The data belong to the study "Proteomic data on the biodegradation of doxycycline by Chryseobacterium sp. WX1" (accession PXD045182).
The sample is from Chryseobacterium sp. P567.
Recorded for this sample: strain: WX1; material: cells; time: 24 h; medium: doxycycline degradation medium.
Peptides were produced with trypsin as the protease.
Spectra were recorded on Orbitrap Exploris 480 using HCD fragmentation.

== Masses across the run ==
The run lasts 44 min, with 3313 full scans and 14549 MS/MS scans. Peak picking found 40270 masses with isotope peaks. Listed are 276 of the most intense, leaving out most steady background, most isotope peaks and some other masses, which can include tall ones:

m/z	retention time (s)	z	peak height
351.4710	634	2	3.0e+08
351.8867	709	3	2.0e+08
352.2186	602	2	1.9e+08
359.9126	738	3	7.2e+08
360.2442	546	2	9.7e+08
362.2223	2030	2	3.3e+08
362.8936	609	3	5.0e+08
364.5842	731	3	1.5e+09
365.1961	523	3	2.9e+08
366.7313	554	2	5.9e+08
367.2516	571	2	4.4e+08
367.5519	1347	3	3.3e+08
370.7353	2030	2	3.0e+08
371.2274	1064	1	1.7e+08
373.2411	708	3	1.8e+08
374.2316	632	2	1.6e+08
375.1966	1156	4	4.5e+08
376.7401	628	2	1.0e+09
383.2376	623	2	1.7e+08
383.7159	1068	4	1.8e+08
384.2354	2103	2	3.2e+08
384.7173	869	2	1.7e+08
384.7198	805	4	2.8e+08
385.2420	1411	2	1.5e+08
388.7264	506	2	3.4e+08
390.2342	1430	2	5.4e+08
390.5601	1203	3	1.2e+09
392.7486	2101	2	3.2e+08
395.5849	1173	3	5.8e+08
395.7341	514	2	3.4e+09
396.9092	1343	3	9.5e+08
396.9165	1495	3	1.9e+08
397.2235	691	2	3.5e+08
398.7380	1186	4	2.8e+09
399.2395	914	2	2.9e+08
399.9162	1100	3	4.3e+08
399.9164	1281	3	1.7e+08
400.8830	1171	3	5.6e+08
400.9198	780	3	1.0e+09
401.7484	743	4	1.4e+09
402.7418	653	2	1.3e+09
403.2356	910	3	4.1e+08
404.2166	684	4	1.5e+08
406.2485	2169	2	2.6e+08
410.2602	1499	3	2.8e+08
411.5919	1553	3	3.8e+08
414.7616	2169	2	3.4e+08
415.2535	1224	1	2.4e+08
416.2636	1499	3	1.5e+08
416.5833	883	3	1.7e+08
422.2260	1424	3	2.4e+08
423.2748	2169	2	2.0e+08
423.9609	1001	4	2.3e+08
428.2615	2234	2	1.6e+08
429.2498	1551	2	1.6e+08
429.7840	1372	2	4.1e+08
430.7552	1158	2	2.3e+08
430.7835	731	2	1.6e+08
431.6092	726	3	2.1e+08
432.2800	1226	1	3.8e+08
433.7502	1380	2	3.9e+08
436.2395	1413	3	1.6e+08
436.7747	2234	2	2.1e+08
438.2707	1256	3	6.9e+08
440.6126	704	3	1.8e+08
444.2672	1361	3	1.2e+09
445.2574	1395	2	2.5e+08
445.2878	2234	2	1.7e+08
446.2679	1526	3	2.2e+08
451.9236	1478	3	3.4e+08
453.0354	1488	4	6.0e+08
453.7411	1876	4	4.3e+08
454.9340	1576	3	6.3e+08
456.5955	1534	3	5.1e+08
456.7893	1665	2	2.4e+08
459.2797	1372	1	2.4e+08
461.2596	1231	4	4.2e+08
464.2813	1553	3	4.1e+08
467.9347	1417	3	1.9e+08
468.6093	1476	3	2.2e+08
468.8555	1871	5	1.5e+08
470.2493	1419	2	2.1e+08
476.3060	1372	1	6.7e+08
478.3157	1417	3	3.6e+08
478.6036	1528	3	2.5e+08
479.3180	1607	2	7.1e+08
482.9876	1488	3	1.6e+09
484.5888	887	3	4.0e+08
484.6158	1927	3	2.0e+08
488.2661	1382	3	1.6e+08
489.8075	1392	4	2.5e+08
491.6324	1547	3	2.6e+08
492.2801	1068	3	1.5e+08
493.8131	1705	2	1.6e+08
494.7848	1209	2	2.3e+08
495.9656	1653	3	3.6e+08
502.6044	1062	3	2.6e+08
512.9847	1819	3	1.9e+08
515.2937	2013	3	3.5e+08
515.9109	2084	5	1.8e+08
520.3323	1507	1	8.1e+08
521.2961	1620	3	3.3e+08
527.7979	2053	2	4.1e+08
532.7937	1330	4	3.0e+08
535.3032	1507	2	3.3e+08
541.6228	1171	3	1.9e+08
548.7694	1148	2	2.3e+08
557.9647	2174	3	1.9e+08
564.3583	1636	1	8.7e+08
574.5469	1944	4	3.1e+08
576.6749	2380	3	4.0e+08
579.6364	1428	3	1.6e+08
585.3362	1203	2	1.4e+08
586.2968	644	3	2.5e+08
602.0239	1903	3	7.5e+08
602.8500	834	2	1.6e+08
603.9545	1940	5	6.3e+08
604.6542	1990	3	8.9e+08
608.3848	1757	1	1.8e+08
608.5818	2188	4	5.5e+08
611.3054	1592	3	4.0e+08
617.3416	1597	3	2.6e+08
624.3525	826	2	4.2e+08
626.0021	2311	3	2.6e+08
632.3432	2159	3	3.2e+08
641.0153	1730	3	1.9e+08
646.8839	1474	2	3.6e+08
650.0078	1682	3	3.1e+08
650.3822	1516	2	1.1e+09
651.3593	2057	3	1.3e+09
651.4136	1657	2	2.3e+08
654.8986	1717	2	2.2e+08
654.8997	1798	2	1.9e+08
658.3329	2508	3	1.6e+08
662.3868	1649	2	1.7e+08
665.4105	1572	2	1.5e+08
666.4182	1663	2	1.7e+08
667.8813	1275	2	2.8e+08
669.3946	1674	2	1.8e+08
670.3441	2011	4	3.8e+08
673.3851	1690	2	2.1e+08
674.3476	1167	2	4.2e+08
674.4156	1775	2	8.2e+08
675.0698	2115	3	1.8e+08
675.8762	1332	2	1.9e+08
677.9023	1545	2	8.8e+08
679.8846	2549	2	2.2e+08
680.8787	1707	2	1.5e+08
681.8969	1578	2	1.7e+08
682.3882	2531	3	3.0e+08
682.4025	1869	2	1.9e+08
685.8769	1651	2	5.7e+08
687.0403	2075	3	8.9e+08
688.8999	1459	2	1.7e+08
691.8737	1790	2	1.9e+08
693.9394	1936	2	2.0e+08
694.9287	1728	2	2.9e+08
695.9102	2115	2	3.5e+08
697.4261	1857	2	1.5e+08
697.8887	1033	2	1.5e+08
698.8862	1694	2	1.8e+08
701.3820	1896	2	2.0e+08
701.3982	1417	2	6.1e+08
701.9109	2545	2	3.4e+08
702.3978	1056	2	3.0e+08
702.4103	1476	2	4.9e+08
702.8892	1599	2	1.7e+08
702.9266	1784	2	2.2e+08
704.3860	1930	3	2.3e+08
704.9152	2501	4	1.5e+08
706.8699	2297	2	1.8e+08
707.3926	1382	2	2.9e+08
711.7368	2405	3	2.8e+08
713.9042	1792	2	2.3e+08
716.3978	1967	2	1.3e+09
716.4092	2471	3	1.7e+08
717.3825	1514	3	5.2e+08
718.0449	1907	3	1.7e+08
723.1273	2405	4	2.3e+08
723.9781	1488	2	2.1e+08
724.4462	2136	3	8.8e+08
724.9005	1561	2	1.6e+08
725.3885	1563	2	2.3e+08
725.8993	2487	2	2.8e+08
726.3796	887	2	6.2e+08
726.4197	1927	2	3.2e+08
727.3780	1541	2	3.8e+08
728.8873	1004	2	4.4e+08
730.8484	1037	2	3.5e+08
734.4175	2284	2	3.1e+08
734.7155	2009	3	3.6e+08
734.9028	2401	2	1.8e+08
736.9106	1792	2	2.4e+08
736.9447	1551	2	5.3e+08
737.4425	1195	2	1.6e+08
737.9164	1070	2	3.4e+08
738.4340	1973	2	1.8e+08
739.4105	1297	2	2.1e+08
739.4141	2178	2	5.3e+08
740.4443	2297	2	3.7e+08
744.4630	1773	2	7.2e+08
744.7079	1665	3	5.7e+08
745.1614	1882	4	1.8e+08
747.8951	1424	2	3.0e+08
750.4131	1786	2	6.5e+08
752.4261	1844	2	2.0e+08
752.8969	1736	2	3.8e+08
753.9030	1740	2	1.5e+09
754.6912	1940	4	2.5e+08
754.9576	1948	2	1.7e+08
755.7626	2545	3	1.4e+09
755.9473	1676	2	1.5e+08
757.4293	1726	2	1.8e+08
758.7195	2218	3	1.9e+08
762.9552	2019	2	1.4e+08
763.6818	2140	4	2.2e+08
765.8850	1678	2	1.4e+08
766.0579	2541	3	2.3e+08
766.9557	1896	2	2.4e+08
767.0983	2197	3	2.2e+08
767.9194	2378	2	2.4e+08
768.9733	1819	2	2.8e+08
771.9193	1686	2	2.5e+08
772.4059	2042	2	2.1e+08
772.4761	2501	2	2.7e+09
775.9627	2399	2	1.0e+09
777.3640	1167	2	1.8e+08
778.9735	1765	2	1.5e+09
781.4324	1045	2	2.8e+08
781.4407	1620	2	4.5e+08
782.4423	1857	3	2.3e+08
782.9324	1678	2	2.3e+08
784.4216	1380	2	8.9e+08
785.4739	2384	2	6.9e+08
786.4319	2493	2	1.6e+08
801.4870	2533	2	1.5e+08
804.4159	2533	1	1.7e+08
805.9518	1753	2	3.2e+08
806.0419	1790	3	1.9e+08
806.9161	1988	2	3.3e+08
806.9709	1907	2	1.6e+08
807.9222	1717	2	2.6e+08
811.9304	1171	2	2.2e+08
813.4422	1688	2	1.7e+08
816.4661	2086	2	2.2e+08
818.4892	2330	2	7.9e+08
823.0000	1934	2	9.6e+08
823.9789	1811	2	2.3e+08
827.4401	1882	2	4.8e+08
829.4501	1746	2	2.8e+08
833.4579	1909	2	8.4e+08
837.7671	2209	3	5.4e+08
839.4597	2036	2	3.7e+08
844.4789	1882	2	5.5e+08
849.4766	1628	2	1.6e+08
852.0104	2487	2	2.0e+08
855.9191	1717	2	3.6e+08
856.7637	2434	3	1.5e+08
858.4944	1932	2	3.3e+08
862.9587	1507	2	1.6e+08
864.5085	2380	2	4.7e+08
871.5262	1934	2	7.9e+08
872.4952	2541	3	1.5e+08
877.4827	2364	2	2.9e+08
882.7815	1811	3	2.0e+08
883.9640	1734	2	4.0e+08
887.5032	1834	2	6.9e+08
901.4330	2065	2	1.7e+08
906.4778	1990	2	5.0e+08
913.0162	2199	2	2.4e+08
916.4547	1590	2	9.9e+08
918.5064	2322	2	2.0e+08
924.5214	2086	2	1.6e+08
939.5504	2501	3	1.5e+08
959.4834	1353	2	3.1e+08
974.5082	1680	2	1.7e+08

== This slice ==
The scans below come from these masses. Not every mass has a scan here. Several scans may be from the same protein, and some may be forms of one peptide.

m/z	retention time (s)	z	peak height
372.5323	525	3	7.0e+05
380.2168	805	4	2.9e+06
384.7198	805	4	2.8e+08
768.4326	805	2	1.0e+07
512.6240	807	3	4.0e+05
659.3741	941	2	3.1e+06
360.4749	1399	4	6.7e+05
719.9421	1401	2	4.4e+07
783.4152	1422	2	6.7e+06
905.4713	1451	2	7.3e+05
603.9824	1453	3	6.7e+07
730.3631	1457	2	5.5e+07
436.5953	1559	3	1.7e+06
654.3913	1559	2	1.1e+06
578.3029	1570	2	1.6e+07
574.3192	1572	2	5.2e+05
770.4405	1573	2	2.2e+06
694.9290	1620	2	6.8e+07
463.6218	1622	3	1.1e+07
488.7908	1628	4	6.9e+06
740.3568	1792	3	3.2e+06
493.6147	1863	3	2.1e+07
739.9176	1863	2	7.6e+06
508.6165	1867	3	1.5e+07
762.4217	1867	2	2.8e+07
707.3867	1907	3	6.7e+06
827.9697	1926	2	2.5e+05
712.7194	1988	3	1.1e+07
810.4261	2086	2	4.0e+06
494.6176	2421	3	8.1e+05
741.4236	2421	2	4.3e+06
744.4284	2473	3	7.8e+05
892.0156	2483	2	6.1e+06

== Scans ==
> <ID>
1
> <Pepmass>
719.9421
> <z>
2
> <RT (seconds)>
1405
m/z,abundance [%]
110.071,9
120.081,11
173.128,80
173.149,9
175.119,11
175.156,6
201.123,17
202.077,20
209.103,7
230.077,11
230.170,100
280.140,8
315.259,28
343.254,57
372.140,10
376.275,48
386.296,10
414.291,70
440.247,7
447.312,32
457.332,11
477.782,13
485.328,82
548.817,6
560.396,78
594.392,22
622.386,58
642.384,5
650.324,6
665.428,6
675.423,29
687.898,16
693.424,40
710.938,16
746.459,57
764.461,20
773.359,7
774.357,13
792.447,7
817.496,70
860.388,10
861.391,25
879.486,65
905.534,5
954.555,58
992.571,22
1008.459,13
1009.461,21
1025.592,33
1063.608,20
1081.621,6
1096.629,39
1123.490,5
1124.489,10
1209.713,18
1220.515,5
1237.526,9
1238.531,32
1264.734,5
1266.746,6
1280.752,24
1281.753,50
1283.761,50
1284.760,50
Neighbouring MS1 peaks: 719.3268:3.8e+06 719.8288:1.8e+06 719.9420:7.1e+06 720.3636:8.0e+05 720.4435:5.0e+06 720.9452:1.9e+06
Labelled peaks: 376.275 [y1 +K[TMT6plex]], 447.312 [y2 +A], 560.396 [y3 +L], 675.423 [y4 +D], 746.459 [y5 +A], 817.496 [y6 +A], 954.555 [y7 +H], 477.782 [y7++], 1025.592 [y8 +A], 1096.629 [y9 +A], 548.817 [y9++], 343.254 [b1 +[TMT6plex]-L], 414.291 [b2 +A], 485.328 [b3 +A], 622.386 [b4 +H], 693.424 [b5 +A], 764.461 [b6 +A], 879.486 [b7 +D], 440.247 [b7++], 992.571 [b8 +L], 1063.608 [b9 +A], 315.259 [a1], 386.296 [a2], 457.332 [a3], 594.392 [a4], 665.428 [a5], 710.938 [prec-H2O++], 209.103 [internal AH], 280.140 [internal AAH], 110.071 [Imm-H], 230.170 [intact tag]
Best candidate: [TMT6plex]-LAAHAADLAK[TMT6plex]
Est. probability: 99%

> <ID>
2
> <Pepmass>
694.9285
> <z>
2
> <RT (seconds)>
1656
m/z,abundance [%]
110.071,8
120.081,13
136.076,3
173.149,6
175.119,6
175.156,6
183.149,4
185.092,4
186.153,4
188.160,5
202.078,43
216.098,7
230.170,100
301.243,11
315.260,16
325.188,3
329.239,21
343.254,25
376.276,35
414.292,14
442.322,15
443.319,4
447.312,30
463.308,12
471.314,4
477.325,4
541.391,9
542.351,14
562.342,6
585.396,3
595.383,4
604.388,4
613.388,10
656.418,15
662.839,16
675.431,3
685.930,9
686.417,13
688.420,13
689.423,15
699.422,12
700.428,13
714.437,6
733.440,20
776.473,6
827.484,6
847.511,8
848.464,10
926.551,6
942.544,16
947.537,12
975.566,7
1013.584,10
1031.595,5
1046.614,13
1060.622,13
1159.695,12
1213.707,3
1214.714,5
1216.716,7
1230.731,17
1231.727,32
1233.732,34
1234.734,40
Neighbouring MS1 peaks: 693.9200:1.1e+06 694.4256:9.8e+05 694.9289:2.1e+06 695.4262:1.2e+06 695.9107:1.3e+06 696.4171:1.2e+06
Labelled peaks: 376.276 [y1 +K[TMT6plex]], 447.312 [y2 +A], 562.342 [y3 +D], 675.431 [y4 +L], 776.473 [y5 +T], 847.511 [y6 +A], 975.566 [y7 +Q], 1046.614 [y8 +A], 343.254 [b1 +[TMT6plex]-L], 414.292 [b2 +A], 542.351 [b3 +Q], 613.388 [b4 +A], 714.437 [b5 +T], 942.544 [b7 +LD], 1013.584 [b8 +A], 595.383 [b4-H2O], 315.260 [a1], 585.396 [a4], 685.930 [prec-H2O++], 686.417 [prec-NH3++], 230.170 [intact tag]
Best candidate: [TMT6plex]-LAQATLDAK[TMT6plex]
Est. probability: 99%

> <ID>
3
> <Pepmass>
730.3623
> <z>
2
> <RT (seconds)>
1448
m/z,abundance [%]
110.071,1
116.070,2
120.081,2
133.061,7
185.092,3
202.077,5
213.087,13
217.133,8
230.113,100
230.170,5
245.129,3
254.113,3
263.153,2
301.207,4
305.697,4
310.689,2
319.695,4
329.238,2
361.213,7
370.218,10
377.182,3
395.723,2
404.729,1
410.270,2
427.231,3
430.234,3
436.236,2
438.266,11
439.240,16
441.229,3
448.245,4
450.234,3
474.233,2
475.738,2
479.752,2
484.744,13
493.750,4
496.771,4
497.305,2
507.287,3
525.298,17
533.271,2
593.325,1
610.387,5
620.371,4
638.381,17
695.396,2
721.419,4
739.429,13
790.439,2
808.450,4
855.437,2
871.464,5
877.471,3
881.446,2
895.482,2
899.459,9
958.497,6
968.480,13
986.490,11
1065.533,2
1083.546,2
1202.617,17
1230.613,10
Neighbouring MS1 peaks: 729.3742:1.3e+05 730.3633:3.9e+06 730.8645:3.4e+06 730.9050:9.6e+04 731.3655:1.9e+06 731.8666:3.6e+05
Labelled peaks: 133.061 [y1 +N], 230.113 [y2 +P], 377.182 [y3 +F], 474.233 [y4 +P], 301.207 [b1 +[TMT6plex]-A], 438.266 [b2 +H], 525.298 [b3 +S], 638.381 [b4 +I], 739.429 [b5 +T], 370.218 [b5++], 899.459 [b6 +C[Carbamidomethyl]], 450.234 [b6++], 986.490 [b7 +S], 493.750 [b7++], 1083.546 [b8 +P], 1230.613 [b9 +F], 213.087 [y2-NH3], 507.287 [b3-H2O], 620.371 [b4-H2O], 721.419 [b5-H2O], 361.213 [b5-H2O++], 881.446 [b6-H2O], 441.229 [b6-H2O++], 968.480 [b7-H2O], 484.744 [b7-H2O++], 1065.533 [b8-H2O], 533.271 [b8-H2O++], 410.270 [a2], 497.305 [a3], 610.387 [a4], 871.464 [a6], 958.497 [a7], 1202.617 [a9], 185.092 [internal SP], 217.133 [internal PF-CO], 245.129 [internal PF], 110.071 [Imm-H], 120.081 [Imm-F], 230.170 [intact tag]
Best candidate: [TMT6plex]-AHSITC[Carbamidomethyl]SPFPN
Est. probability: 99%

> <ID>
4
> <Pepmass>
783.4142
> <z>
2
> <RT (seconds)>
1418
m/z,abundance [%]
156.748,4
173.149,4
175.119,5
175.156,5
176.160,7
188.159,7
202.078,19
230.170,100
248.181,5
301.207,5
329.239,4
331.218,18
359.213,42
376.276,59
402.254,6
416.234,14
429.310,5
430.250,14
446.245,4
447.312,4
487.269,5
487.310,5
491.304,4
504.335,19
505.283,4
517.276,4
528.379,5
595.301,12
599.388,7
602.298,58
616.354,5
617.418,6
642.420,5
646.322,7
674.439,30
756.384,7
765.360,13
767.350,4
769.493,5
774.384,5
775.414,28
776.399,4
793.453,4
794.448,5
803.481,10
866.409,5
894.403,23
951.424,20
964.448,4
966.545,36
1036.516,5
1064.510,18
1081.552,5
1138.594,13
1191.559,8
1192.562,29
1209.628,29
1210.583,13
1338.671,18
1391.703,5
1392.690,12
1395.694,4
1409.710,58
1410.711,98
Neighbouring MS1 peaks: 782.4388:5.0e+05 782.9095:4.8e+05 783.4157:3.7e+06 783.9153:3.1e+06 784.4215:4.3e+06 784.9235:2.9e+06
Labelled peaks: 376.276 [y1 +K[TMT6plex]], 491.304 [y2 +D], 359.213 [b1 +[TMT6plex]-E], 446.245 [b2 +S], 646.322 [b4 +AE], 774.384 [b5 +Q], 331.218 [a1], 230.170 [intact tag]
Best candidate: [TMT6plex]-ESAEQGMLDK[TMT6plex]
Est. probability: 99%

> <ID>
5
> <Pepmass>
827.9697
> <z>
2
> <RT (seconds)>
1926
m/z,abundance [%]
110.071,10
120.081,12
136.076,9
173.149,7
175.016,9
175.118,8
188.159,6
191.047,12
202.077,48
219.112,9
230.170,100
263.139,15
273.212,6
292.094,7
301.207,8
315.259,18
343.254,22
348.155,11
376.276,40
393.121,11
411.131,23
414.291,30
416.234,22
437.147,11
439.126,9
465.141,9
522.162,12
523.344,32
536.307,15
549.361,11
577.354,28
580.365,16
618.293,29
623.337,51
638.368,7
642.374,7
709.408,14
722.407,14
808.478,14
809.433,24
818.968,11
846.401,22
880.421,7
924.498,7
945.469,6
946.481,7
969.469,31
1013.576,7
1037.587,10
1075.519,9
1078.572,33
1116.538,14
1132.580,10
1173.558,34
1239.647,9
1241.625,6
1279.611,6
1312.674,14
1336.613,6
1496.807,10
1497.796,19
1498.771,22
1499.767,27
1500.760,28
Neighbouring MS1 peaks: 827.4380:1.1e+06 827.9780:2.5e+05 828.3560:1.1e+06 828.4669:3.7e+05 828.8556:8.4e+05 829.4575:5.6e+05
Labelled peaks: 376.276 [y1 +K[TMT6plex]], 523.344 [y2 +F], 638.368 [y3 +D], 709.408 [y4 +A], 1078.572 [y8], 1241.625 [y9 +Y], 1312.674 [y10 +A], 343.254 [b1 +[TMT6plex]-I], 414.291 [b2 +A], 577.354 [b3 +Y], 1132.580 [b9], 315.259 [a1], 549.361 [a3], 348.155 [internal YPS], 120.081 [Imm-F], 136.076 [Imm-Y], 230.170 [intact tag]
Best candidate: [TMT6plex]-IAYPSNAADFK[TMT6plex]
Est. probability: 90%

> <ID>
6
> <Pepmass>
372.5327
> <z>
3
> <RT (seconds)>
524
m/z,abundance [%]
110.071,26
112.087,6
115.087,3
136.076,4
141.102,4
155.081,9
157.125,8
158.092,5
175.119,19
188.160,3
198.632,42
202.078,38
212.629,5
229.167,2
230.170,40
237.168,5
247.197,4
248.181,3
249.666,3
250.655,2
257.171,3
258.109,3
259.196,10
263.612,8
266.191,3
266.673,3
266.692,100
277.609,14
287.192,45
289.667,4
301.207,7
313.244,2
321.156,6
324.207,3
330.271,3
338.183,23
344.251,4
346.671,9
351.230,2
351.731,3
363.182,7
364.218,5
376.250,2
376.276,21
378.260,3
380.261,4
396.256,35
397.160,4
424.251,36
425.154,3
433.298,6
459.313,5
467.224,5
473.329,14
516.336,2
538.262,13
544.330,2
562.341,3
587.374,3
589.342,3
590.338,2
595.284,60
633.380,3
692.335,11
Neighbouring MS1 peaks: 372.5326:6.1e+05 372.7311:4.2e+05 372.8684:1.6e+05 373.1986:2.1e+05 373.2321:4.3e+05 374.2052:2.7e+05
Labelled peaks: 175.119 [y1 +R], 338.183 [y2 +Y], 467.224 [y3 +Q[Deamidated]], 538.262 [y4 +A], 595.284 [y5 +G], 692.335 [y6 +P], 346.671 [y6++], 287.192 [b1 +[TMT6plex]-G], 424.251 [b2 +H], 212.629 [b2++], 289.667 [b4++ +PG], 158.092 [y1-NH3], 321.156 [y2-NH3], 259.196 [a1], 396.256 [a2], 155.081 [internal PG], 258.109 [internal GAQ[Deamidated]], 110.071 [Imm-H], 112.087 [Imm-R-NH3], 136.076 [Imm-Y], 230.170 [intact tag]
Best candidate: [TMT6plex]-GHPGAQ[Deamidated]YR
Est. probability: 99%

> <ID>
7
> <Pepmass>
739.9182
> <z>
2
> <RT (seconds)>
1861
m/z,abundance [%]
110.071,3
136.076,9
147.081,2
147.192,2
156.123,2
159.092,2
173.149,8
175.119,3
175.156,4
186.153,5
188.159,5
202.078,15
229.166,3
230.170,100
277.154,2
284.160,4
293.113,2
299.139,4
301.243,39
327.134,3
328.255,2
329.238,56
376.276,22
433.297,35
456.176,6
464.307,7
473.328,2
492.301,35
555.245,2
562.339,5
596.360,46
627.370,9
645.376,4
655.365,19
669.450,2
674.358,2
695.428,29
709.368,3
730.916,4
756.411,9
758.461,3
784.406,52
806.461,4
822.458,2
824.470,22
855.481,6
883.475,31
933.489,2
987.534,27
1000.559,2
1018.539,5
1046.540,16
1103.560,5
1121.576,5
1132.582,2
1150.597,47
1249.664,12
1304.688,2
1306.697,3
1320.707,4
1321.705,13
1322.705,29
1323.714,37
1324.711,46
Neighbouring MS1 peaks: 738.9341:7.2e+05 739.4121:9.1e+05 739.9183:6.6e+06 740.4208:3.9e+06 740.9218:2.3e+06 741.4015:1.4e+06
Labelled peaks: 376.276 [y1 +K[TMT6plex]], 433.297 [y2 +G], 596.360 [y3 +Y], 695.428 [y4 +V], 824.470 [y5 +E], 987.534 [y6 +Y], 1150.597 [y7 +Y], 329.238 [b1 +[TMT6plex]-V], 492.301 [b2 +Y], 655.365 [b3 +Y], 784.406 [b4 +E], 883.475 [b5 +V], 1046.540 [b6 +Y], 1103.560 [b7 +G], 806.461 [y5-H2O], 1132.582 [y7-H2O], 301.243 [a1], 464.307 [a2], 627.370 [a3], 756.411 [a4], 855.481 [a5], 1018.539 [a6], 730.916 [prec-H2O++], 293.113 [internal YE], 299.139 [internal YY-CO], 327.134 [internal YY], 456.176 [internal YYE], 555.245 [internal YYEV], 136.076 [Imm-Y], 230.170 [intact tag]
Best candidate: [TMT6plex]-VYYEVYGK[TMT6plex]
Est. probability: 99%

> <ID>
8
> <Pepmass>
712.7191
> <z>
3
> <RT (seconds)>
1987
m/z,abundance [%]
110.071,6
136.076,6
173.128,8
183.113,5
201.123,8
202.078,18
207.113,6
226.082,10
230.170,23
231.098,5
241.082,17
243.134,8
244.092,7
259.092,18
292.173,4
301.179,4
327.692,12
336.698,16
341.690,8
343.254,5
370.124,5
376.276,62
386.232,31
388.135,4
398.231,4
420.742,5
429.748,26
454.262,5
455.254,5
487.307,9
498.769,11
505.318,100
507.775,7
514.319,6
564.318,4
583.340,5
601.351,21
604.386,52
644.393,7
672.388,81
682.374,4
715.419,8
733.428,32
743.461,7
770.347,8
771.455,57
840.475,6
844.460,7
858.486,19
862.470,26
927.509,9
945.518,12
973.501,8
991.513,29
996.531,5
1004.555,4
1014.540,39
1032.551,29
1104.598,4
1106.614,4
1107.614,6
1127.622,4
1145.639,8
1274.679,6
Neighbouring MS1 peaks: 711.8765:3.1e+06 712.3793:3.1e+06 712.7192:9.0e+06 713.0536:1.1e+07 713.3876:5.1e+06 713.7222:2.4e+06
Labelled peaks: 376.276 [y1 +K[TMT6plex]], 505.318 [y2 +E], 604.386 [y3 +V], 733.428 [y4 +E], 862.470 [y5 +E], 991.513 [y6 +E], 1104.598 [y7 +I], 343.254 [b1 +[TMT6plex]-I], 514.319 [b3 +GN], 601.351 [b4 +S], 672.388 [b5 +A], 771.455 [b6 +V], 858.486 [b7 +S], 945.518 [b8 +S], 1032.551 [b9 +S], 1145.639 [b10 +I], 1274.679 [b11 +E], 487.307 [y2-H2O], 715.419 [y4-H2O], 844.460 [y5-H2O], 973.501 [y6-H2O], 583.340 [b4-H2O], 840.475 [b7-H2O], 927.509 [b8-H2O], 1014.540 [b9-H2O], 1127.622 [b10-H2O], 644.393 [a5], 743.461 [a6], 1004.555 [a9], 173.128 [internal SI-CO], 183.113 [internal SI-H2O], 201.123 [internal SI], 231.098 [internal EE-CO], 241.082 [internal EE-H2O], 243.134 [internal IE], 259.092 [internal EE], 370.124 [internal EEE-H2O], 388.135 [internal EEE], 230.170 [intact tag]
Best candidate: [TMT6plex]-IGNSAVSSSIEEEVEK[TMT6plex]
Est. probability: 99%

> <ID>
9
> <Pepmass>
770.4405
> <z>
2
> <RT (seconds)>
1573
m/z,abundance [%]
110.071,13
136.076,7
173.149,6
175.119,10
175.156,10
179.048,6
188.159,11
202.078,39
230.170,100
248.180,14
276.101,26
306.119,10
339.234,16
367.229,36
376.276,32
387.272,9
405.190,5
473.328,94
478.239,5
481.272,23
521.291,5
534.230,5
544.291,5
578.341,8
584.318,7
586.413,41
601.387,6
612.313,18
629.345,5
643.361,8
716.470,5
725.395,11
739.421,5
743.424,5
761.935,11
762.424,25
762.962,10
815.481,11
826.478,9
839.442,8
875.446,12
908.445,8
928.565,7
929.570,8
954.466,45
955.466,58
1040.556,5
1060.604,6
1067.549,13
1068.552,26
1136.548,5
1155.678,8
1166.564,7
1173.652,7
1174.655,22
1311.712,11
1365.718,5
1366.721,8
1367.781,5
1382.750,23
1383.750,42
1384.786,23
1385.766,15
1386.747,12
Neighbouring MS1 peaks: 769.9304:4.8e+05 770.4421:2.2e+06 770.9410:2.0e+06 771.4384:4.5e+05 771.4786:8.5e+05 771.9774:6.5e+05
Labelled peaks: 376.276 [y1 +K[TMT6plex]], 473.328 [y2 +P], 586.413 [y3 +L], 815.481 [y5 +ND], 928.565 [y6 +L], 1173.652 [y8 +NM], 367.229 [b1 +[TMT6plex]-H], 481.272 [b2 +N], 612.313 [b3 +M], 725.395 [b4 +L], 839.442 [b5 +N], 954.466 [b6 +D], 1067.549 [b7 +L], 339.234 [a1], 584.318 [a3], 110.071 [Imm-H], 230.170 [intact tag], 929.570 [y6 13C]
Best candidate: [TMT6plex]-HNMLNDLPK[TMT6plex]
Est. probability: 99%

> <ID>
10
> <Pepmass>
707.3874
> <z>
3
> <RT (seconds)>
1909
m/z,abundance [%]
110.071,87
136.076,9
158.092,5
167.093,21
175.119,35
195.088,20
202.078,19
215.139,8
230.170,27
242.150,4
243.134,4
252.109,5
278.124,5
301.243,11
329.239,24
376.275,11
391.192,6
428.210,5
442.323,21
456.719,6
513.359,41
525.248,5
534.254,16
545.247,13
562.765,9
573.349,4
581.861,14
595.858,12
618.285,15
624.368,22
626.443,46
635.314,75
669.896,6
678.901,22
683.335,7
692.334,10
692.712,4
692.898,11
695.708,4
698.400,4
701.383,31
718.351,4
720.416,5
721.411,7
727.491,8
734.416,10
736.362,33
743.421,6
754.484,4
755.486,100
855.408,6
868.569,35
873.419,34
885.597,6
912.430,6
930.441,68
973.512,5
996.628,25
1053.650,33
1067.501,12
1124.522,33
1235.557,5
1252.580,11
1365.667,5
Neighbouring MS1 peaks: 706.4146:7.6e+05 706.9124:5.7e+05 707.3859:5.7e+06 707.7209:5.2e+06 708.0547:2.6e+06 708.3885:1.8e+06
Labelled peaks: 175.119 [y1 +R], 391.192 [y3 +SE], 635.314 [y5 +PF], 736.362 [y6 +T], 873.419 [y7 +H], 930.441 [y8 +G], 1067.501 [y9 +H], 534.254 [y9++], 1124.522 [y10 +G], 562.765 [y10++], 1252.580 [y11 +Q], 1365.667 [y12 +L], 683.335 [y12++], 329.239 [b1 +[TMT6plex]-V], 442.323 [b2 +I], 513.359 [b3 +A], 626.443 [b4 +L], 755.486 [b5 +E], 868.569 [b6 +L], 996.628 [b7 +Q], 1053.650 [b8 +G], 595.858 [b9++ +H], 624.368 [b10++ +G], 692.898 [b11++ +H], 743.421 [b12++ +T], 973.512 [b16++], 158.092 [y1-NH3], 618.285 [y5-NH3], 718.351 [y6-H2O], 855.408 [y7-H2O], 428.210 [y7-H2O++], 912.430 [y8-H2O], 456.719 [y8-H2O++], 525.248 [y9-H2O++], 1235.557 [y11-NH3], 734.416 [b12-H2O++], 301.243 [a1], 727.491 [a5], 701.383 [prec-H2O+++], 167.093 [internal GH-CO], 195.088 [internal GH], 215.139 [internal LE-CO], 242.150 [internal LQ], 243.134 [internal LE], 252.109 [internal GHG], 110.071 [Imm-H], 230.170 [intact tag]
Best candidate: [TMT6plex]-VIALELQGHGHTPFSER
Est. probability: 99%

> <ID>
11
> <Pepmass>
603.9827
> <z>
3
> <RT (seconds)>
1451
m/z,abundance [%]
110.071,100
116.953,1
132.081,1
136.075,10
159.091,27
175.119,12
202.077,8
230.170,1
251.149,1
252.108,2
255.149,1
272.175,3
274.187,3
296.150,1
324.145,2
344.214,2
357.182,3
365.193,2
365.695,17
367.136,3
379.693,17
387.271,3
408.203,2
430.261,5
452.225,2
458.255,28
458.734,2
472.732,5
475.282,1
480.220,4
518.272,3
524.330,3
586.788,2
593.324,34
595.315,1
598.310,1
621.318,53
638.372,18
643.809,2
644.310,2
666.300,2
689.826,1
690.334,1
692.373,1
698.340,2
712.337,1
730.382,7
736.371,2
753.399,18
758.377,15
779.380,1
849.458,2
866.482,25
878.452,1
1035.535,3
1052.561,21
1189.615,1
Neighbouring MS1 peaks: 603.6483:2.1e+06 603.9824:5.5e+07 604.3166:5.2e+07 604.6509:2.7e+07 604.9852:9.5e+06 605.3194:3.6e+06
Labelled peaks: 175.119 [y1 +R], 274.187 [y2 +V], 387.271 [y3 +L], 524.330 [y4 +H], 638.372 [y5 +N], 753.399 [y6 +D], 866.482 [y7 +I], 1052.561 [y8 +W], 1189.615 [y9 +H], 595.315 [y9++], 344.214 [b2 +[TMT6plex]-GG], 458.255 [b3 +N], 621.318 [b4 +Y], 758.377 [b5 +H], 379.693 [b5++], 472.732 [b6++ +W], 586.788 [b8++ +ID], 643.809 [b9++ +N], 712.337 [b10++ +H], 736.371 [y6-NH3], 849.458 [y7-NH3], 1035.535 [y8-NH3], 518.272 [y8-NH3++], 430.261 [a3], 593.324 [a4], 730.382 [a5], 598.310 [prec-NH3+++], 251.149 [internal HL], 252.108 [internal NH], 296.150 [internal HW-CO], 324.145 [internal HW], 365.193 [internal NHL], 367.136 [internal DNH], 480.220 [internal IDNH], 110.071 [Imm-H], 136.075 [Imm-Y], 159.091 [Imm-W], 230.170 [intact tag], 644.310 [b9++ 13C]
Best candidate: [TMT6plex]-GGNYHWIDNHLVR
Est. probability: 99%

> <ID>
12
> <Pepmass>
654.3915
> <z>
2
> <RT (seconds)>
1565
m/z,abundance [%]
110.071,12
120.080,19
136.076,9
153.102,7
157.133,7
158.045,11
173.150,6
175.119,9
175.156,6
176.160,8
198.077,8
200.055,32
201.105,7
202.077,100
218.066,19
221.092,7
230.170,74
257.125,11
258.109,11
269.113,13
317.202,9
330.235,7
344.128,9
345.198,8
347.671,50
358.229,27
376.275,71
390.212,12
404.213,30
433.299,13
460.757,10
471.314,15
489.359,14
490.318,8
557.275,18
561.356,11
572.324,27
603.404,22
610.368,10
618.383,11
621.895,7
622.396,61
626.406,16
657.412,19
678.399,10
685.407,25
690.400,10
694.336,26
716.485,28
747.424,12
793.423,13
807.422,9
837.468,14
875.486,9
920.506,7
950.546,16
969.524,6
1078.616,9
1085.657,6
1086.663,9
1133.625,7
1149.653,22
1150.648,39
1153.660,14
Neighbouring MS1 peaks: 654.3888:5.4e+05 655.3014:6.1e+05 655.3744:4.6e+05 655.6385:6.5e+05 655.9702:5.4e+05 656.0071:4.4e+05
Labelled peaks: 376.275 [y1 +K[TMT6plex]], 433.299 [y2 +G], 561.356 [y3 +Q], 690.400 [y4 +E], 837.468 [y5 +F], 950.546 [y6 +L], 358.229 [b1 +[TMT6plex]-Q], 471.314 [b2 +L], 618.383 [b3 +F], 747.424 [b4 +E], 875.486 [b5 +Q], 330.235 [a1], 120.080 [Imm-F], 230.170 [intact tag]
Best candidate: [TMT6plex]-QLFEQGK[TMT6plex]
Est. probability: 99%

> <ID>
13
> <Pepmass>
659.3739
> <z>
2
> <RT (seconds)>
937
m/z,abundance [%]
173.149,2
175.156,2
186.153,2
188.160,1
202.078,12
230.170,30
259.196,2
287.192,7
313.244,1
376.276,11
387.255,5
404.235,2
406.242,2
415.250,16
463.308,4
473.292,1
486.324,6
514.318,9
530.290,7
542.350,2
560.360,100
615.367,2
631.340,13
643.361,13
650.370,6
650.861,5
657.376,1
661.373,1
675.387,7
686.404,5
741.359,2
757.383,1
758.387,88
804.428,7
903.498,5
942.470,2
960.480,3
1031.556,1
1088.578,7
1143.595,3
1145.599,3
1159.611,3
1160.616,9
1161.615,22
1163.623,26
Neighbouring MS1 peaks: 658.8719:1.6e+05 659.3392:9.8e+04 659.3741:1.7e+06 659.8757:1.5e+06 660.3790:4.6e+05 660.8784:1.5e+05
Labelled peaks: 376.276 [y1 +K[TMT6plex]], 463.308 [y2 +S], 560.360 [y3 +P], 675.387 [y4 +D], 804.428 [y5 +E], 903.498 [y6 +V], 1031.556 [y7 +Q], 287.192 [b1 +[TMT6plex]-G], 415.250 [b2 +Q], 514.318 [b3 +V], 643.361 [b4 +E], 758.387 [b5 +D], 942.470 [b7 +PS], 542.350 [y3-H2O], 657.376 [y4-H2O], 741.359 [b5-NH3], 259.196 [a1], 387.255 [a2], 486.324 [a3], 615.367 [a4], 650.370 [prec-H2O++], 650.861 [prec-NH3++], 230.170 [intact tag]
Best candidate: [TMT6plex]-GQVEDPSK[TMT6plex]
Est. probability: 99%

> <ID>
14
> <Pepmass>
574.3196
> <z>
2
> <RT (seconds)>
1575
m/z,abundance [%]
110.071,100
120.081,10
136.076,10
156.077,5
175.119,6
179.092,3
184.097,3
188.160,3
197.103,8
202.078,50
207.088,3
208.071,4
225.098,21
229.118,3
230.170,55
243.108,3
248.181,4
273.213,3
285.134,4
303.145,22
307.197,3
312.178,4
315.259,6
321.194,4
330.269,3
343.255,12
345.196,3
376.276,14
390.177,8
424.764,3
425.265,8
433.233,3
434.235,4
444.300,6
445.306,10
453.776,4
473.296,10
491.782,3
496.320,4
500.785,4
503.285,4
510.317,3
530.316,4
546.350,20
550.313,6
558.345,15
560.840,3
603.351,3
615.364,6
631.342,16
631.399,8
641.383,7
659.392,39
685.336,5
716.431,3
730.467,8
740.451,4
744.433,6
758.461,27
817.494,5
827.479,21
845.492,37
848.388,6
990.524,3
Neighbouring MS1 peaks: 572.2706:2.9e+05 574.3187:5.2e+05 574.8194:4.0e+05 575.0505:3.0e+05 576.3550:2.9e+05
Labelled peaks: 303.145 [y2 +HF], 390.177 [y3 +S], 343.255 [b1 +[TMT6plex]-I], 444.300 [b2 +T], 558.345 [b3 +N], 659.392 [b4 +T], 758.461 [b5 +V], 845.492 [b6 +S], 491.782 [b7++ +H], 285.134 [y2-H2O], 641.383 [b4-H2O], 740.451 [b5-H2O], 827.479 [b6-H2O], 315.259 [a1], 631.399 [a4], 730.467 [a5], 817.494 [a6], 197.103 [internal SH-CO], 207.088 [internal SH-H2O], 225.098 [internal SH], 110.071 [Imm-H], 120.081 [Imm-F], 230.170 [intact tag]
Best candidate: [TMT6plex]-ITNTVSHF
Est. probability: 99%

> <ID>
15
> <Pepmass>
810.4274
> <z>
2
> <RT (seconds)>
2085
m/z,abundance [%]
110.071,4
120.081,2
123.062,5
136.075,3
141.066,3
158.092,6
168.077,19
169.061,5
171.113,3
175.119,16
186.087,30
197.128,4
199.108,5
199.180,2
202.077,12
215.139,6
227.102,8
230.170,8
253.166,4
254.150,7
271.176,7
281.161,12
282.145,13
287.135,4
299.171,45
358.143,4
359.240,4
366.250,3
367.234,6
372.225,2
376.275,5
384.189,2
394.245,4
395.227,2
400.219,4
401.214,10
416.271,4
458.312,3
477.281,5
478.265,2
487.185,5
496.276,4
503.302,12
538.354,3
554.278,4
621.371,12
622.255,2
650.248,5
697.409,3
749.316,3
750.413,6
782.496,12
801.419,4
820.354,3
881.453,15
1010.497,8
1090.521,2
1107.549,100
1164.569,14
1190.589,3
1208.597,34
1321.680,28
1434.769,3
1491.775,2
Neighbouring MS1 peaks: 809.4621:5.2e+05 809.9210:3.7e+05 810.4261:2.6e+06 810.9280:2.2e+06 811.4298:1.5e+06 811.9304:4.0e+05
Labelled peaks: 175.119 [y1 +R], 359.240 [y3 +AI], 458.312 [y4 +V], 621.371 [y5 +Y], 750.413 [y6 +E], 881.453 [y7 +M], 1010.497 [y8 +E], 1107.549 [y9 +P], 554.278 [y9++], 1208.597 [y10 +T], 1321.680 [y11 +I], 1434.769 [y12 +I], 1491.775 [y13 +G], 186.087 [b2 +QG], 299.171 [b3 +I], 1090.521 [y9-NH3], 1190.589 [y10-H2O], 168.077 [b2-H2O], 169.061 [b2-NH3], 281.161 [b3-H2O], 282.145 [b3-NH3], 394.245 [b4-H2O], 395.227 [b4-NH3], 496.276 [b5-NH3], 158.092 [a2], 271.176 [a3], 801.419 [prec-H2O++], 171.113 [internal GI], 197.128 [internal IT-H2O], 199.108 [internal TP], 215.139 [internal IT], 227.102 [internal PE], 358.143 [internal PEM], 487.185 [internal PEME], 650.248 [internal PEMEY], 749.316 [internal PEMEYV], 136.075 [Imm-Y]
Best candidate: QGIITPEMEYVAIR
Est. probability: 99%

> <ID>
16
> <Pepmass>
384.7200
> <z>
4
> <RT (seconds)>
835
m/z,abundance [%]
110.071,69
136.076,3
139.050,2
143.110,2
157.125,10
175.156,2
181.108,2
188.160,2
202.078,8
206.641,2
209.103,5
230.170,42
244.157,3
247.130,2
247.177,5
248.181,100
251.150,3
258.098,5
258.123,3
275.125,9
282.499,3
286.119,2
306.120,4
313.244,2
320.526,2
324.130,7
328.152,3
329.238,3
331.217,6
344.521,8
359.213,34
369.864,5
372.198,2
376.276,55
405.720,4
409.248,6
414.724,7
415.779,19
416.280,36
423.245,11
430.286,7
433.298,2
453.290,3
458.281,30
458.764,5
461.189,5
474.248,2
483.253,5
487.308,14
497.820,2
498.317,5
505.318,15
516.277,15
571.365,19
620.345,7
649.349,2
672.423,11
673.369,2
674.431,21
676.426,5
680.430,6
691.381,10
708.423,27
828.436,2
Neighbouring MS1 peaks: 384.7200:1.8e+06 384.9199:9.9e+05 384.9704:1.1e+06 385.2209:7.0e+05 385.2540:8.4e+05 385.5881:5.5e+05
Labelled peaks: 376.276 [y1 +K[TMT6plex]], 505.318 [y2 +E], 620.345 [y3 +D], 691.381 [y4 +A], 828.436 [y5 +H], 414.724 [y5++], 483.253 [y6++ +H], 359.213 [b1 +[TMT6plex]-E], 458.281 [b2 +V], 571.365 [b3 +L], 708.423 [b4 +H], 423.245 [b5++ +H], 282.499 [b5+++], 458.764 [b6++ +A], 516.277 [b7++ +D], 344.521 [b7+++], 487.308 [y2-H2O], 244.157 [y2-H2O++], 673.369 [y4-H2O], 405.720 [y5-H2O++], 474.248 [y6-H2O++], 331.217 [a1], 430.286 [a2], 680.430 [a4], 181.108 [internal HA-CO], 209.103 [internal HA], 247.130 [internal HH-CO], 251.150 [internal LH], 275.125 [internal HH], 324.130 [internal HAD], 461.189 [internal HHAD], 110.071 [Imm-H], 230.170 [intact tag]
Best candidate: [TMT6plex]-EVLHHADEK[TMT6plex]
Est. probability: 99%

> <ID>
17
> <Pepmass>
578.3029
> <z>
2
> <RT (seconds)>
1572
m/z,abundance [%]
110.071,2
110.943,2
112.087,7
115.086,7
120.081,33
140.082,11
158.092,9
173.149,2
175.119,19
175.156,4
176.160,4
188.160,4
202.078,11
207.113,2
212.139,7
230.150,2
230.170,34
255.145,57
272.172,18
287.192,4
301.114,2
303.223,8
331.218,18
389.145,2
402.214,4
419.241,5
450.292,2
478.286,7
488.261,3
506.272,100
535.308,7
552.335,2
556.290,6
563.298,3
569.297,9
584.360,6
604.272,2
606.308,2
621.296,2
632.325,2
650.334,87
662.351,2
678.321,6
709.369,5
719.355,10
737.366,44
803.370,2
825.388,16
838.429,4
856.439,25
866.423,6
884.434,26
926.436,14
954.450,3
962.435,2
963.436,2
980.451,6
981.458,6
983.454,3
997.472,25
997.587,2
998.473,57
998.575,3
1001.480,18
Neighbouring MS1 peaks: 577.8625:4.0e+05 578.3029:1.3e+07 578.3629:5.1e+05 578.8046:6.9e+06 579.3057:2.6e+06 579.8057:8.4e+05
Labelled peaks: 175.119 [y1 +R], 272.172 [y2 +P], 419.241 [y3 +F], 506.272 [y4 +S], 621.296 [y5 +D], 678.321 [y6 +G], 825.388 [y7 +F], 331.218 [b1 +[TMT6plex]-T], 478.286 [b2 +F], 535.308 [b3 +G], 650.334 [b4 +D], 737.366 [b5 +S], 884.434 [b6 +F], 158.092 [y1-NH3], 255.145 [y2-NH3], 402.214 [y3-NH3], 488.261 [y4-H2O], 604.272 [y5-NH3], 632.325 [b4-H2O], 719.355 [b5-H2O], 866.423 [b6-H2O], 303.223 [a1], 450.292 [a2], 709.369 [a5], 856.439 [a6], 569.297 [prec-H2O++], 112.087 [Imm-R-NH3], 120.081 [Imm-F], 230.170 [intact tag]
Best candidate: [TMT6plex]-TFGDSFPR
Est. probability: 99%

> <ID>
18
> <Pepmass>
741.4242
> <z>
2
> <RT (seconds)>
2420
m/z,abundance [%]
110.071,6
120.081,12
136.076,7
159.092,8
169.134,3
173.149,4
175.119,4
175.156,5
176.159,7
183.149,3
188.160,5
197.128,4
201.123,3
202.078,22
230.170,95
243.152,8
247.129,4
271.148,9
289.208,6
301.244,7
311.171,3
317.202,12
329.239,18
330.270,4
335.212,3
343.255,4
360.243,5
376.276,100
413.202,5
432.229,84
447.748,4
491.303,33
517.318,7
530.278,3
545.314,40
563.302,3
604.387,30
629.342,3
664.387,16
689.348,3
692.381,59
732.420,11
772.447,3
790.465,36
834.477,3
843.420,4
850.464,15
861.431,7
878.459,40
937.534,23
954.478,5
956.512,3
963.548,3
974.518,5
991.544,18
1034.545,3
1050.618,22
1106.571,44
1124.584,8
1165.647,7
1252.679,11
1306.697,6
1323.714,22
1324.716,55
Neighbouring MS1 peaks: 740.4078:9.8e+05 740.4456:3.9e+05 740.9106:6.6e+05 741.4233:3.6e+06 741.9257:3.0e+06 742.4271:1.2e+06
Labelled peaks: 376.276 [y1 +K[TMT6plex]], 491.303 [y2 +D], 604.387 [y3 +I], 790.465 [y4 +W], 937.534 [y5 +F], 1050.618 [y6 +L], 1165.647 [y7 +D], 317.202 [b1 +[TMT6plex]-S], 432.229 [b2 +D], 545.314 [b3 +L], 692.381 [b4 +F], 878.459 [b5 +W], 991.544 [b6 +I], 1106.571 [b7 +D], 289.208 [a1], 517.318 [a3], 664.387 [a4], 850.464 [a5], 963.548 [a6], 732.420 [prec-H2O++], 120.081 [Imm-F], 159.092 [Imm-W], 230.170 [intact tag]
Best candidate: [TMT6plex]-SDLFWIDK[TMT6plex]
Est. probability: 99%

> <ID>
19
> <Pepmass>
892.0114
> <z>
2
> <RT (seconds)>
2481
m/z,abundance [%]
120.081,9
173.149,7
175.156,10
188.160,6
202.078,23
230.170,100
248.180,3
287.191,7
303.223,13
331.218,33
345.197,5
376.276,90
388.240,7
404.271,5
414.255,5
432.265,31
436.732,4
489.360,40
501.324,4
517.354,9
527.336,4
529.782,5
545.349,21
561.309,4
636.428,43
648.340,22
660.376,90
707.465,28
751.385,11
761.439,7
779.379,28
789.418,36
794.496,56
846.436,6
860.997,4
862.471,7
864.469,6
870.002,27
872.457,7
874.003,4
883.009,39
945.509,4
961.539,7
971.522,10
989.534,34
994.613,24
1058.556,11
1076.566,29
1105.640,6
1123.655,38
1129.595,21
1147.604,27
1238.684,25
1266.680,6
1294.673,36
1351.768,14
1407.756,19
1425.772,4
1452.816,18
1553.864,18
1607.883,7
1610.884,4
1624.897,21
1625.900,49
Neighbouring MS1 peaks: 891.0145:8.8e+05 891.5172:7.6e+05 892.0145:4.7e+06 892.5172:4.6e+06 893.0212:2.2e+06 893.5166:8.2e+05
Labelled peaks: 376.276 [y1 +K[TMT6plex]], 489.360 [y2 +I], 636.428 [y3 +F], 707.465 [y4 +A], 794.496 [y5 +S], 994.613 [y7 +TV], 1123.655 [y8 +E], 1238.684 [y9 +D], 1351.768 [y10 +L], 1452.816 [y11 +T], 331.218 [b1 +[TMT6plex]-T], 432.265 [b2 +T], 545.349 [b3 +L], 660.376 [b4 +D], 789.418 [b5 +E], 989.534 [b7 +TV], 1076.566 [b8 +S], 1147.604 [b9 +A], 1294.673 [b10 +F], 1407.756 [b11 +I], 1105.640 [y8-H2O], 414.255 [b2-H2O], 527.336 [b3-H2O], 872.457 [b6-H2O], 971.522 [b7-H2O], 1058.556 [b8-H2O], 1129.595 [b9-H2O], 303.223 [a1], 404.271 [a2], 517.354 [a3], 961.539 [a7], 1266.680 [a10], 883.009 [prec-H2O++], 120.081 [Imm-F], 230.170 [intact tag]
Best candidate: [TMT6plex]-TTLDETVSAFIK[TMT6plex]
Est. probability: 90%

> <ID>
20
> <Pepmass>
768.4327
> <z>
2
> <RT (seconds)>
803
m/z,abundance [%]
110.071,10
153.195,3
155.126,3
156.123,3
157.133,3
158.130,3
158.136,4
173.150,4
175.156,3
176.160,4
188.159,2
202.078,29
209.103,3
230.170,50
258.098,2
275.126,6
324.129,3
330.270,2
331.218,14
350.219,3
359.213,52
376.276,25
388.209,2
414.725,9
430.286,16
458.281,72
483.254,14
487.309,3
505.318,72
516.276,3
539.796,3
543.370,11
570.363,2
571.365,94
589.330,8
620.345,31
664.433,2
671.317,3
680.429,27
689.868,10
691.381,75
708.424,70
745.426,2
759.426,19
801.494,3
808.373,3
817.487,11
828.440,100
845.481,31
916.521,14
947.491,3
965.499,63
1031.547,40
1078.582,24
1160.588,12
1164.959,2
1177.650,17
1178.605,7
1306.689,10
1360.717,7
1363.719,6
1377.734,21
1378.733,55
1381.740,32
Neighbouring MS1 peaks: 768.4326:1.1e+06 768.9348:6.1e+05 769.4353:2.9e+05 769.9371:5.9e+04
Same neutral mass as scan 16, in a different charge state. Recurring here: scan 16's b7++, y1, y2, y3, y4, y5, y5++ and y6++.
Labelled peaks: 376.276 [y1 +K[TMT6plex]], 505.318 [y2 +E], 620.345 [y3 +D], 691.381 [y4 +A], 828.440 [y5 +H], 414.725 [y5++], 965.499 [y6 +H], 483.254 [y6++], 1078.582 [y7 +L], 539.796 [y7++], 1177.650 [y8 +V], 589.330 [y8++], 359.213 [b1 +[TMT6plex]-E], 458.281 [b2 +V], 571.365 [b3 +L], 708.424 [b4 +H], 845.481 [b5 +H], 916.521 [b6 +A], 1031.547 [b7 +D], 516.276 [b7++], 1160.588 [b8 +E], 487.309 [y2-H2O], 947.491 [y6-H2O], 331.218 [a1], 430.286 [a2], 543.370 [a3], 680.429 [a4], 817.487 [a5], 759.426 [prec-H2O++], 209.103 [internal HA], 275.126 [internal HH], 324.129 [internal HAD], 350.219 [internal VLH], 388.209 [internal LHH], 110.071 [Imm-H], 230.170 [intact tag]
Best candidate: [TMT6plex]-EVLHHADEK[TMT6plex]
Est. probability: 99%

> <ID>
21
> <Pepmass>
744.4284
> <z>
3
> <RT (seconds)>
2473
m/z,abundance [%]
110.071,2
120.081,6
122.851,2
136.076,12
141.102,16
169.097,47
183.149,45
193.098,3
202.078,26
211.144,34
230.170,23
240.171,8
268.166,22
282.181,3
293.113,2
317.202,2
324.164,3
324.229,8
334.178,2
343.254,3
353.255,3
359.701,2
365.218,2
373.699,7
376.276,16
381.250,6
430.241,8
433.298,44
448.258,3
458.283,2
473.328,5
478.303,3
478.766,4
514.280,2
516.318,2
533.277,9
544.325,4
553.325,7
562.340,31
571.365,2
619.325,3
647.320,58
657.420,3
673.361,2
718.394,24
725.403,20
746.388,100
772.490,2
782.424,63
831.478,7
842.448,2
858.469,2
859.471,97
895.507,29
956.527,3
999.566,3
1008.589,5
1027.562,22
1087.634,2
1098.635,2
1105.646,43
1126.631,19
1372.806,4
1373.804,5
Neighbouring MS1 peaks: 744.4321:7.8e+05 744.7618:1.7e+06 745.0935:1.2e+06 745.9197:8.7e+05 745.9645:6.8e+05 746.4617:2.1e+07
Labelled peaks: 376.276 [y1 +K[TMT6plex]], 433.298 [y2 +G], 562.340 [y3 +E], 725.403 [y4 +Y], 782.424 [y5 +G], 895.507 [y6 +L], 448.258 [y6++], 1008.589 [y7 +I], 1105.646 [y8 +P], 553.325 [y8++], 1372.806 [y11 +PAV], 317.202 [b1 +[TMT6plex]-S], 533.277 [b3 +SE], 647.320 [b4 +N], 746.388 [b5 +V], 859.471 [b6 +I], 956.527 [b7 +P], 1027.562 [b8 +A], 1126.631 [b9 +V], 544.325 [y3-H2O], 1087.634 [y8-H2O], 842.448 [b6-NH3], 619.325 [a4], 718.394 [a5], 831.478 [a6], 999.566 [a8], 1098.635 [a9], 141.102 [internal PA-CO], 169.097 [internal PA], 183.149 [internal IP-CO], 211.144 [internal IP], 268.166 [internal PAV], 282.181 [internal IPA], 293.113 [internal YE], 324.229 [internal PIL], 334.178 [internal LGY], 365.218 [internal PAVP], 381.250 [internal VIPA], 478.303 [internal PAVPI], 136.076 [Imm-Y], 230.170 [intact tag], 1373.804 [y11 13C]
Best candidate: [TMT6plex]-SSENVIPAVPILGYEGK[TMT6plex]
Est. probability: 99%

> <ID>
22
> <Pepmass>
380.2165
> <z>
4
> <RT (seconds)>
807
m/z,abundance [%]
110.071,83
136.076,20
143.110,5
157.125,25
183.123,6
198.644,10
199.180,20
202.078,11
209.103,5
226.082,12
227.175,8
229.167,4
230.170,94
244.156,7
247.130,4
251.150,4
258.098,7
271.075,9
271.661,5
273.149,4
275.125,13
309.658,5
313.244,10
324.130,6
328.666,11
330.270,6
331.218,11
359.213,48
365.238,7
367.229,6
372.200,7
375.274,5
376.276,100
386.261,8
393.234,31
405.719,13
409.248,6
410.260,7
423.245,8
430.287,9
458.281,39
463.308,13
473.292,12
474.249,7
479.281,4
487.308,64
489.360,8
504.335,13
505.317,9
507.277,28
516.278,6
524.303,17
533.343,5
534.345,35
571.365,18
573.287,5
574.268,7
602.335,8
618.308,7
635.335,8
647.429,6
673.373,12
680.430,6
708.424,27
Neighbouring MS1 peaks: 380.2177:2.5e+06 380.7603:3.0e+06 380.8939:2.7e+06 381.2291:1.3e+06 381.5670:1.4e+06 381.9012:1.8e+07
Labelled peaks: 376.276 [y1 +K[TMT6plex]], 487.308 [y2 +E[Dehydrated]], 244.156 [y2++], 602.335 [y3 +D], 673.373 [y4 +A], 405.719 [y5++ +H], 474.249 [y6++ +H], 359.213 [b1 +[TMT6plex]-E], 458.281 [b2 +V], 571.365 [b3 +L], 708.424 [b4 +H], 423.245 [b5++ +H], 516.278 [b7++ +AD], 507.277 [b7-H2O++], 331.218 [a1], 430.287 [a2], 680.430 [a4], 209.103 [internal HA], 247.130 [internal HH-CO], 251.150 [internal LH], 275.125 [internal HH], 324.130 [internal HAD], 110.071 [Imm-H], 230.170 [intact tag]
Best candidate: [TMT6plex]-EVLHHADE[Dehydrated]K[TMT6plex]
Est. probability: 45%
Alternative assignments: [TMT6plex]-EVLHHAD[Dehydrated]EK[TMT6plex] (prob. 45%)

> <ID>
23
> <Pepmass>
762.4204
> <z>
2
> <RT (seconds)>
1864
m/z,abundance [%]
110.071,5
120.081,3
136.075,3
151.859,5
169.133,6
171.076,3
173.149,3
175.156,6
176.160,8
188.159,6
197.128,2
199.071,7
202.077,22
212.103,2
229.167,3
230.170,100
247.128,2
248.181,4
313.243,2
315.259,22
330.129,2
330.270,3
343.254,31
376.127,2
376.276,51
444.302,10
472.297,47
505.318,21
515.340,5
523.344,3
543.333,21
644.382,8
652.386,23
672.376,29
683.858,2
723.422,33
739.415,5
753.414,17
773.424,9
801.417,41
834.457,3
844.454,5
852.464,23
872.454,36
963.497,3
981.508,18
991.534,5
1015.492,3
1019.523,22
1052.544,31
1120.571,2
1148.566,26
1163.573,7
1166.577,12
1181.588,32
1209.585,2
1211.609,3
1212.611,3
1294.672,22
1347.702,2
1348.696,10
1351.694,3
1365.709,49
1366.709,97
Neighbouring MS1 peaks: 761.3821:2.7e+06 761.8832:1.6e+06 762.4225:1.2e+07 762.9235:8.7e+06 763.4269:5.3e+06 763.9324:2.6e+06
Labelled peaks: 376.276 [y1 +K[TMT6plex]], 505.318 [y2 +E], 652.386 [y3 +F], 723.422 [y4 +A], 852.464 [y5 +E], 981.508 [y6 +E], 1052.544 [y7 +A], 1181.588 [y8 +E], 343.254 [b1 +[TMT6plex]-L], 472.297 [b2 +E], 543.333 [b3 +A], 672.376 [b4 +E], 801.417 [b5 +E], 872.454 [b6 +A], 1019.523 [b7 +F], 1148.566 [b8 +E], 834.457 [y5-H2O], 963.497 [y6-H2O], 1163.573 [y8-H2O], 315.259 [a1], 444.302 [a2], 515.340 [a3], 644.382 [a4], 773.424 [a5], 991.534 [a7], 1120.571 [a8], 753.414 [prec-H2O++], 330.129 [internal EAE], 120.081 [Imm-F], 230.170 [intact tag]
Best candidate: [TMT6plex]-LEAEEAFEK[TMT6plex]
Est. probability: 99%

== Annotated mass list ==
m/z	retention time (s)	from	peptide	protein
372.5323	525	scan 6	[TMT6plex]-GHPGAQ[Deamidated]YR	thiC
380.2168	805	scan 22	[TMT6plex]-EVLHHADE[Dehydrated]K[TMT6plex] (site uncertain)	rlmB
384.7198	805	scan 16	[TMT6plex]-EVLHHADEK[TMT6plex]	rlmB
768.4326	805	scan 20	[TMT6plex]-EVLHHADEK[TMT6plex]	rlmB
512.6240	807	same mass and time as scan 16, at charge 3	[TMT6plex]-EVLHHADEK[TMT6plex]	rlmB
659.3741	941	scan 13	[TMT6plex]-GQVEDPSK[TMT6plex]	DUF72 domain-containing protein (A0AAD1DVR9)
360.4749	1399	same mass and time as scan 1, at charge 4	[TMT6plex]-LAAHAADLAK[TMT6plex]	thiC
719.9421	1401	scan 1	[TMT6plex]-LAAHAADLAK[TMT6plex]	thiC
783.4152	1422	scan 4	[TMT6plex]-ESAEQGMLDK[TMT6plex]	a variant or close relative of thiC
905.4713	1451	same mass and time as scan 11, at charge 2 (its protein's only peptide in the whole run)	[TMT6plex]-GGNYHWIDNHLVR	Phosphoheptose isomerase (A0A1Z3VY43) (rests on one peptide)
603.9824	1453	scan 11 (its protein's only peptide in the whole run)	[TMT6plex]-GGNYHWIDNHLVR	Phosphoheptose isomerase (A0A1Z3VY43) (rests on one peptide)
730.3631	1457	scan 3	[TMT6plex]-AHSITC[Carbamidomethyl]SPFPN	thiC
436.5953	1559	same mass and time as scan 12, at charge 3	[TMT6plex]-QLFEQGK[TMT6plex]	rlmB
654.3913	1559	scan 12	[TMT6plex]-QLFEQGK[TMT6plex]	rlmB
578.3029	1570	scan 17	[TMT6plex]-TFGDSFPR	Alpha/beta hydrolase (A0A411DSD0)
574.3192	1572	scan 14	[TMT6plex]-ITNTVSHF	DUF72 domain-containing protein (A0AAD1DVR9)
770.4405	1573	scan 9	[TMT6plex]-HNMLNDLPK[TMT6plex]	Alpha/beta hydrolase (A0A411DSD0)
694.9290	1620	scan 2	[TMT6plex]-LAQATLDAK[TMT6plex]	TolC family protein (A0A411DII2)
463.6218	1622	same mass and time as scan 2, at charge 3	[TMT6plex]-LAQATLDAK[TMT6plex]	TolC family protein (A0A411DII2)
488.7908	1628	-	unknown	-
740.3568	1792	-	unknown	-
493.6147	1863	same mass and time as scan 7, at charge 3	[TMT6plex]-VYYEVYGK[TMT6plex]	Alpha/beta hydrolase (A0A411DT76)
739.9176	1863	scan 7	[TMT6plex]-VYYEVYGK[TMT6plex]	Alpha/beta hydrolase (A0A411DT76)
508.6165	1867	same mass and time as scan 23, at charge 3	[TMT6plex]-LEAEEAFEK[TMT6plex]	3-methyl-2-oxobutanoate dehydrogenase (2-methylpropanoyl-transferring) (A0A411DLE1)
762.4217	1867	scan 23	[TMT6plex]-LEAEEAFEK[TMT6plex]	3-methyl-2-oxobutanoate dehydrogenase (2-methylpropanoyl-transferring) (A0A411DLE1)
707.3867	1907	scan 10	[TMT6plex]-VIALELQGHGHTPFSER	Alpha/beta hydrolase (A0A411DT76)
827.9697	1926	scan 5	[TMT6plex]-IAYPSNAADFK[TMT6plex]	3-methyl-2-oxobutanoate dehydrogenase (2-methylpropanoyl-transferring) (A0A411DLE1)
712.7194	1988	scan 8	[TMT6plex]-IGNSAVSSSIEEEVEK[TMT6plex]	a variant or close relative of thiC
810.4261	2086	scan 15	QGIITPEMEYVAIR	thiC
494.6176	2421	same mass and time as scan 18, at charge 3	[TMT6plex]-SDLFWIDK[TMT6plex]	Alpha/beta hydrolase (A0A411DSD0)
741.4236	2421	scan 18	[TMT6plex]-SDLFWIDK[TMT6plex]	Alpha/beta hydrolase (A0A411DSD0)
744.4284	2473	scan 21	[TMT6plex]-SSENVIPAVPILGYEGK[TMT6plex]	TolC family protein (A0A411DII2)
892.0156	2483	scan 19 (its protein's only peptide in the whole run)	[TMT6plex]-TTLDETVSAFIK[TMT6plex]	TetR/AcrR family transcriptional regulator (A0A411DK80) (rests on one peptide)

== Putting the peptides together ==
- Scans 1, 3, 4, 6, 8 and 15: 6 peptides of Phosphomethylpyrimidine synthase (thiC, A0AAD1DWB7, Chryseobacterium indologenes) or of its close relatives.
- Scans 2 and 21: 2 peptides of TolC family protein (EU348_02915, A0A411DII2, Chryseobacterium indologenes). These scans cover residues 205-213 and 307-323 of its 472 residues.
- Scans 5 and 23: 2 peptides of 3-methyl-2-oxobutanoate dehydrogenase (2-methylpropanoyl-transferring) (EU348_08400, A0A411DLE1, Chryseobacterium indologenes). These scans cover residues 309-317 and 496-506 of its 690 residues.
- Scans 7 and 10: 2 peptides of Alpha/beta hydrolase (EU348_21040, A0A411DT76, Chryseobacterium indologenes). These scans cover residues 42-49 and 80-96 of its 286 residues.
- Scans 9, 17 and 18: 3 peptides of Alpha/beta hydrolase (EU348_19625, A0A411DSD0, Chryseobacterium indologenes). These scans cover residues 123-130, 182-190 and 221-228 of its 253 residues.
- Scans 12, 16, 20 and 22: 2 peptides of 23S rRNA (Guanosine(2251)-2'-O)-methyltransferase RlmB (rlmB, A0A411DJB4, Chryseobacterium indologenes). These scans cover residues 87-93 and 205-213 of its 249 residues.
- Scans 13 and 14: 2 peptides of DUF72 domain-containing protein (EG352_10510, A0AAD1DVR9, Chryseobacterium indologenes). These scans cover residues 4-11 and 103-110 of its 296 residues.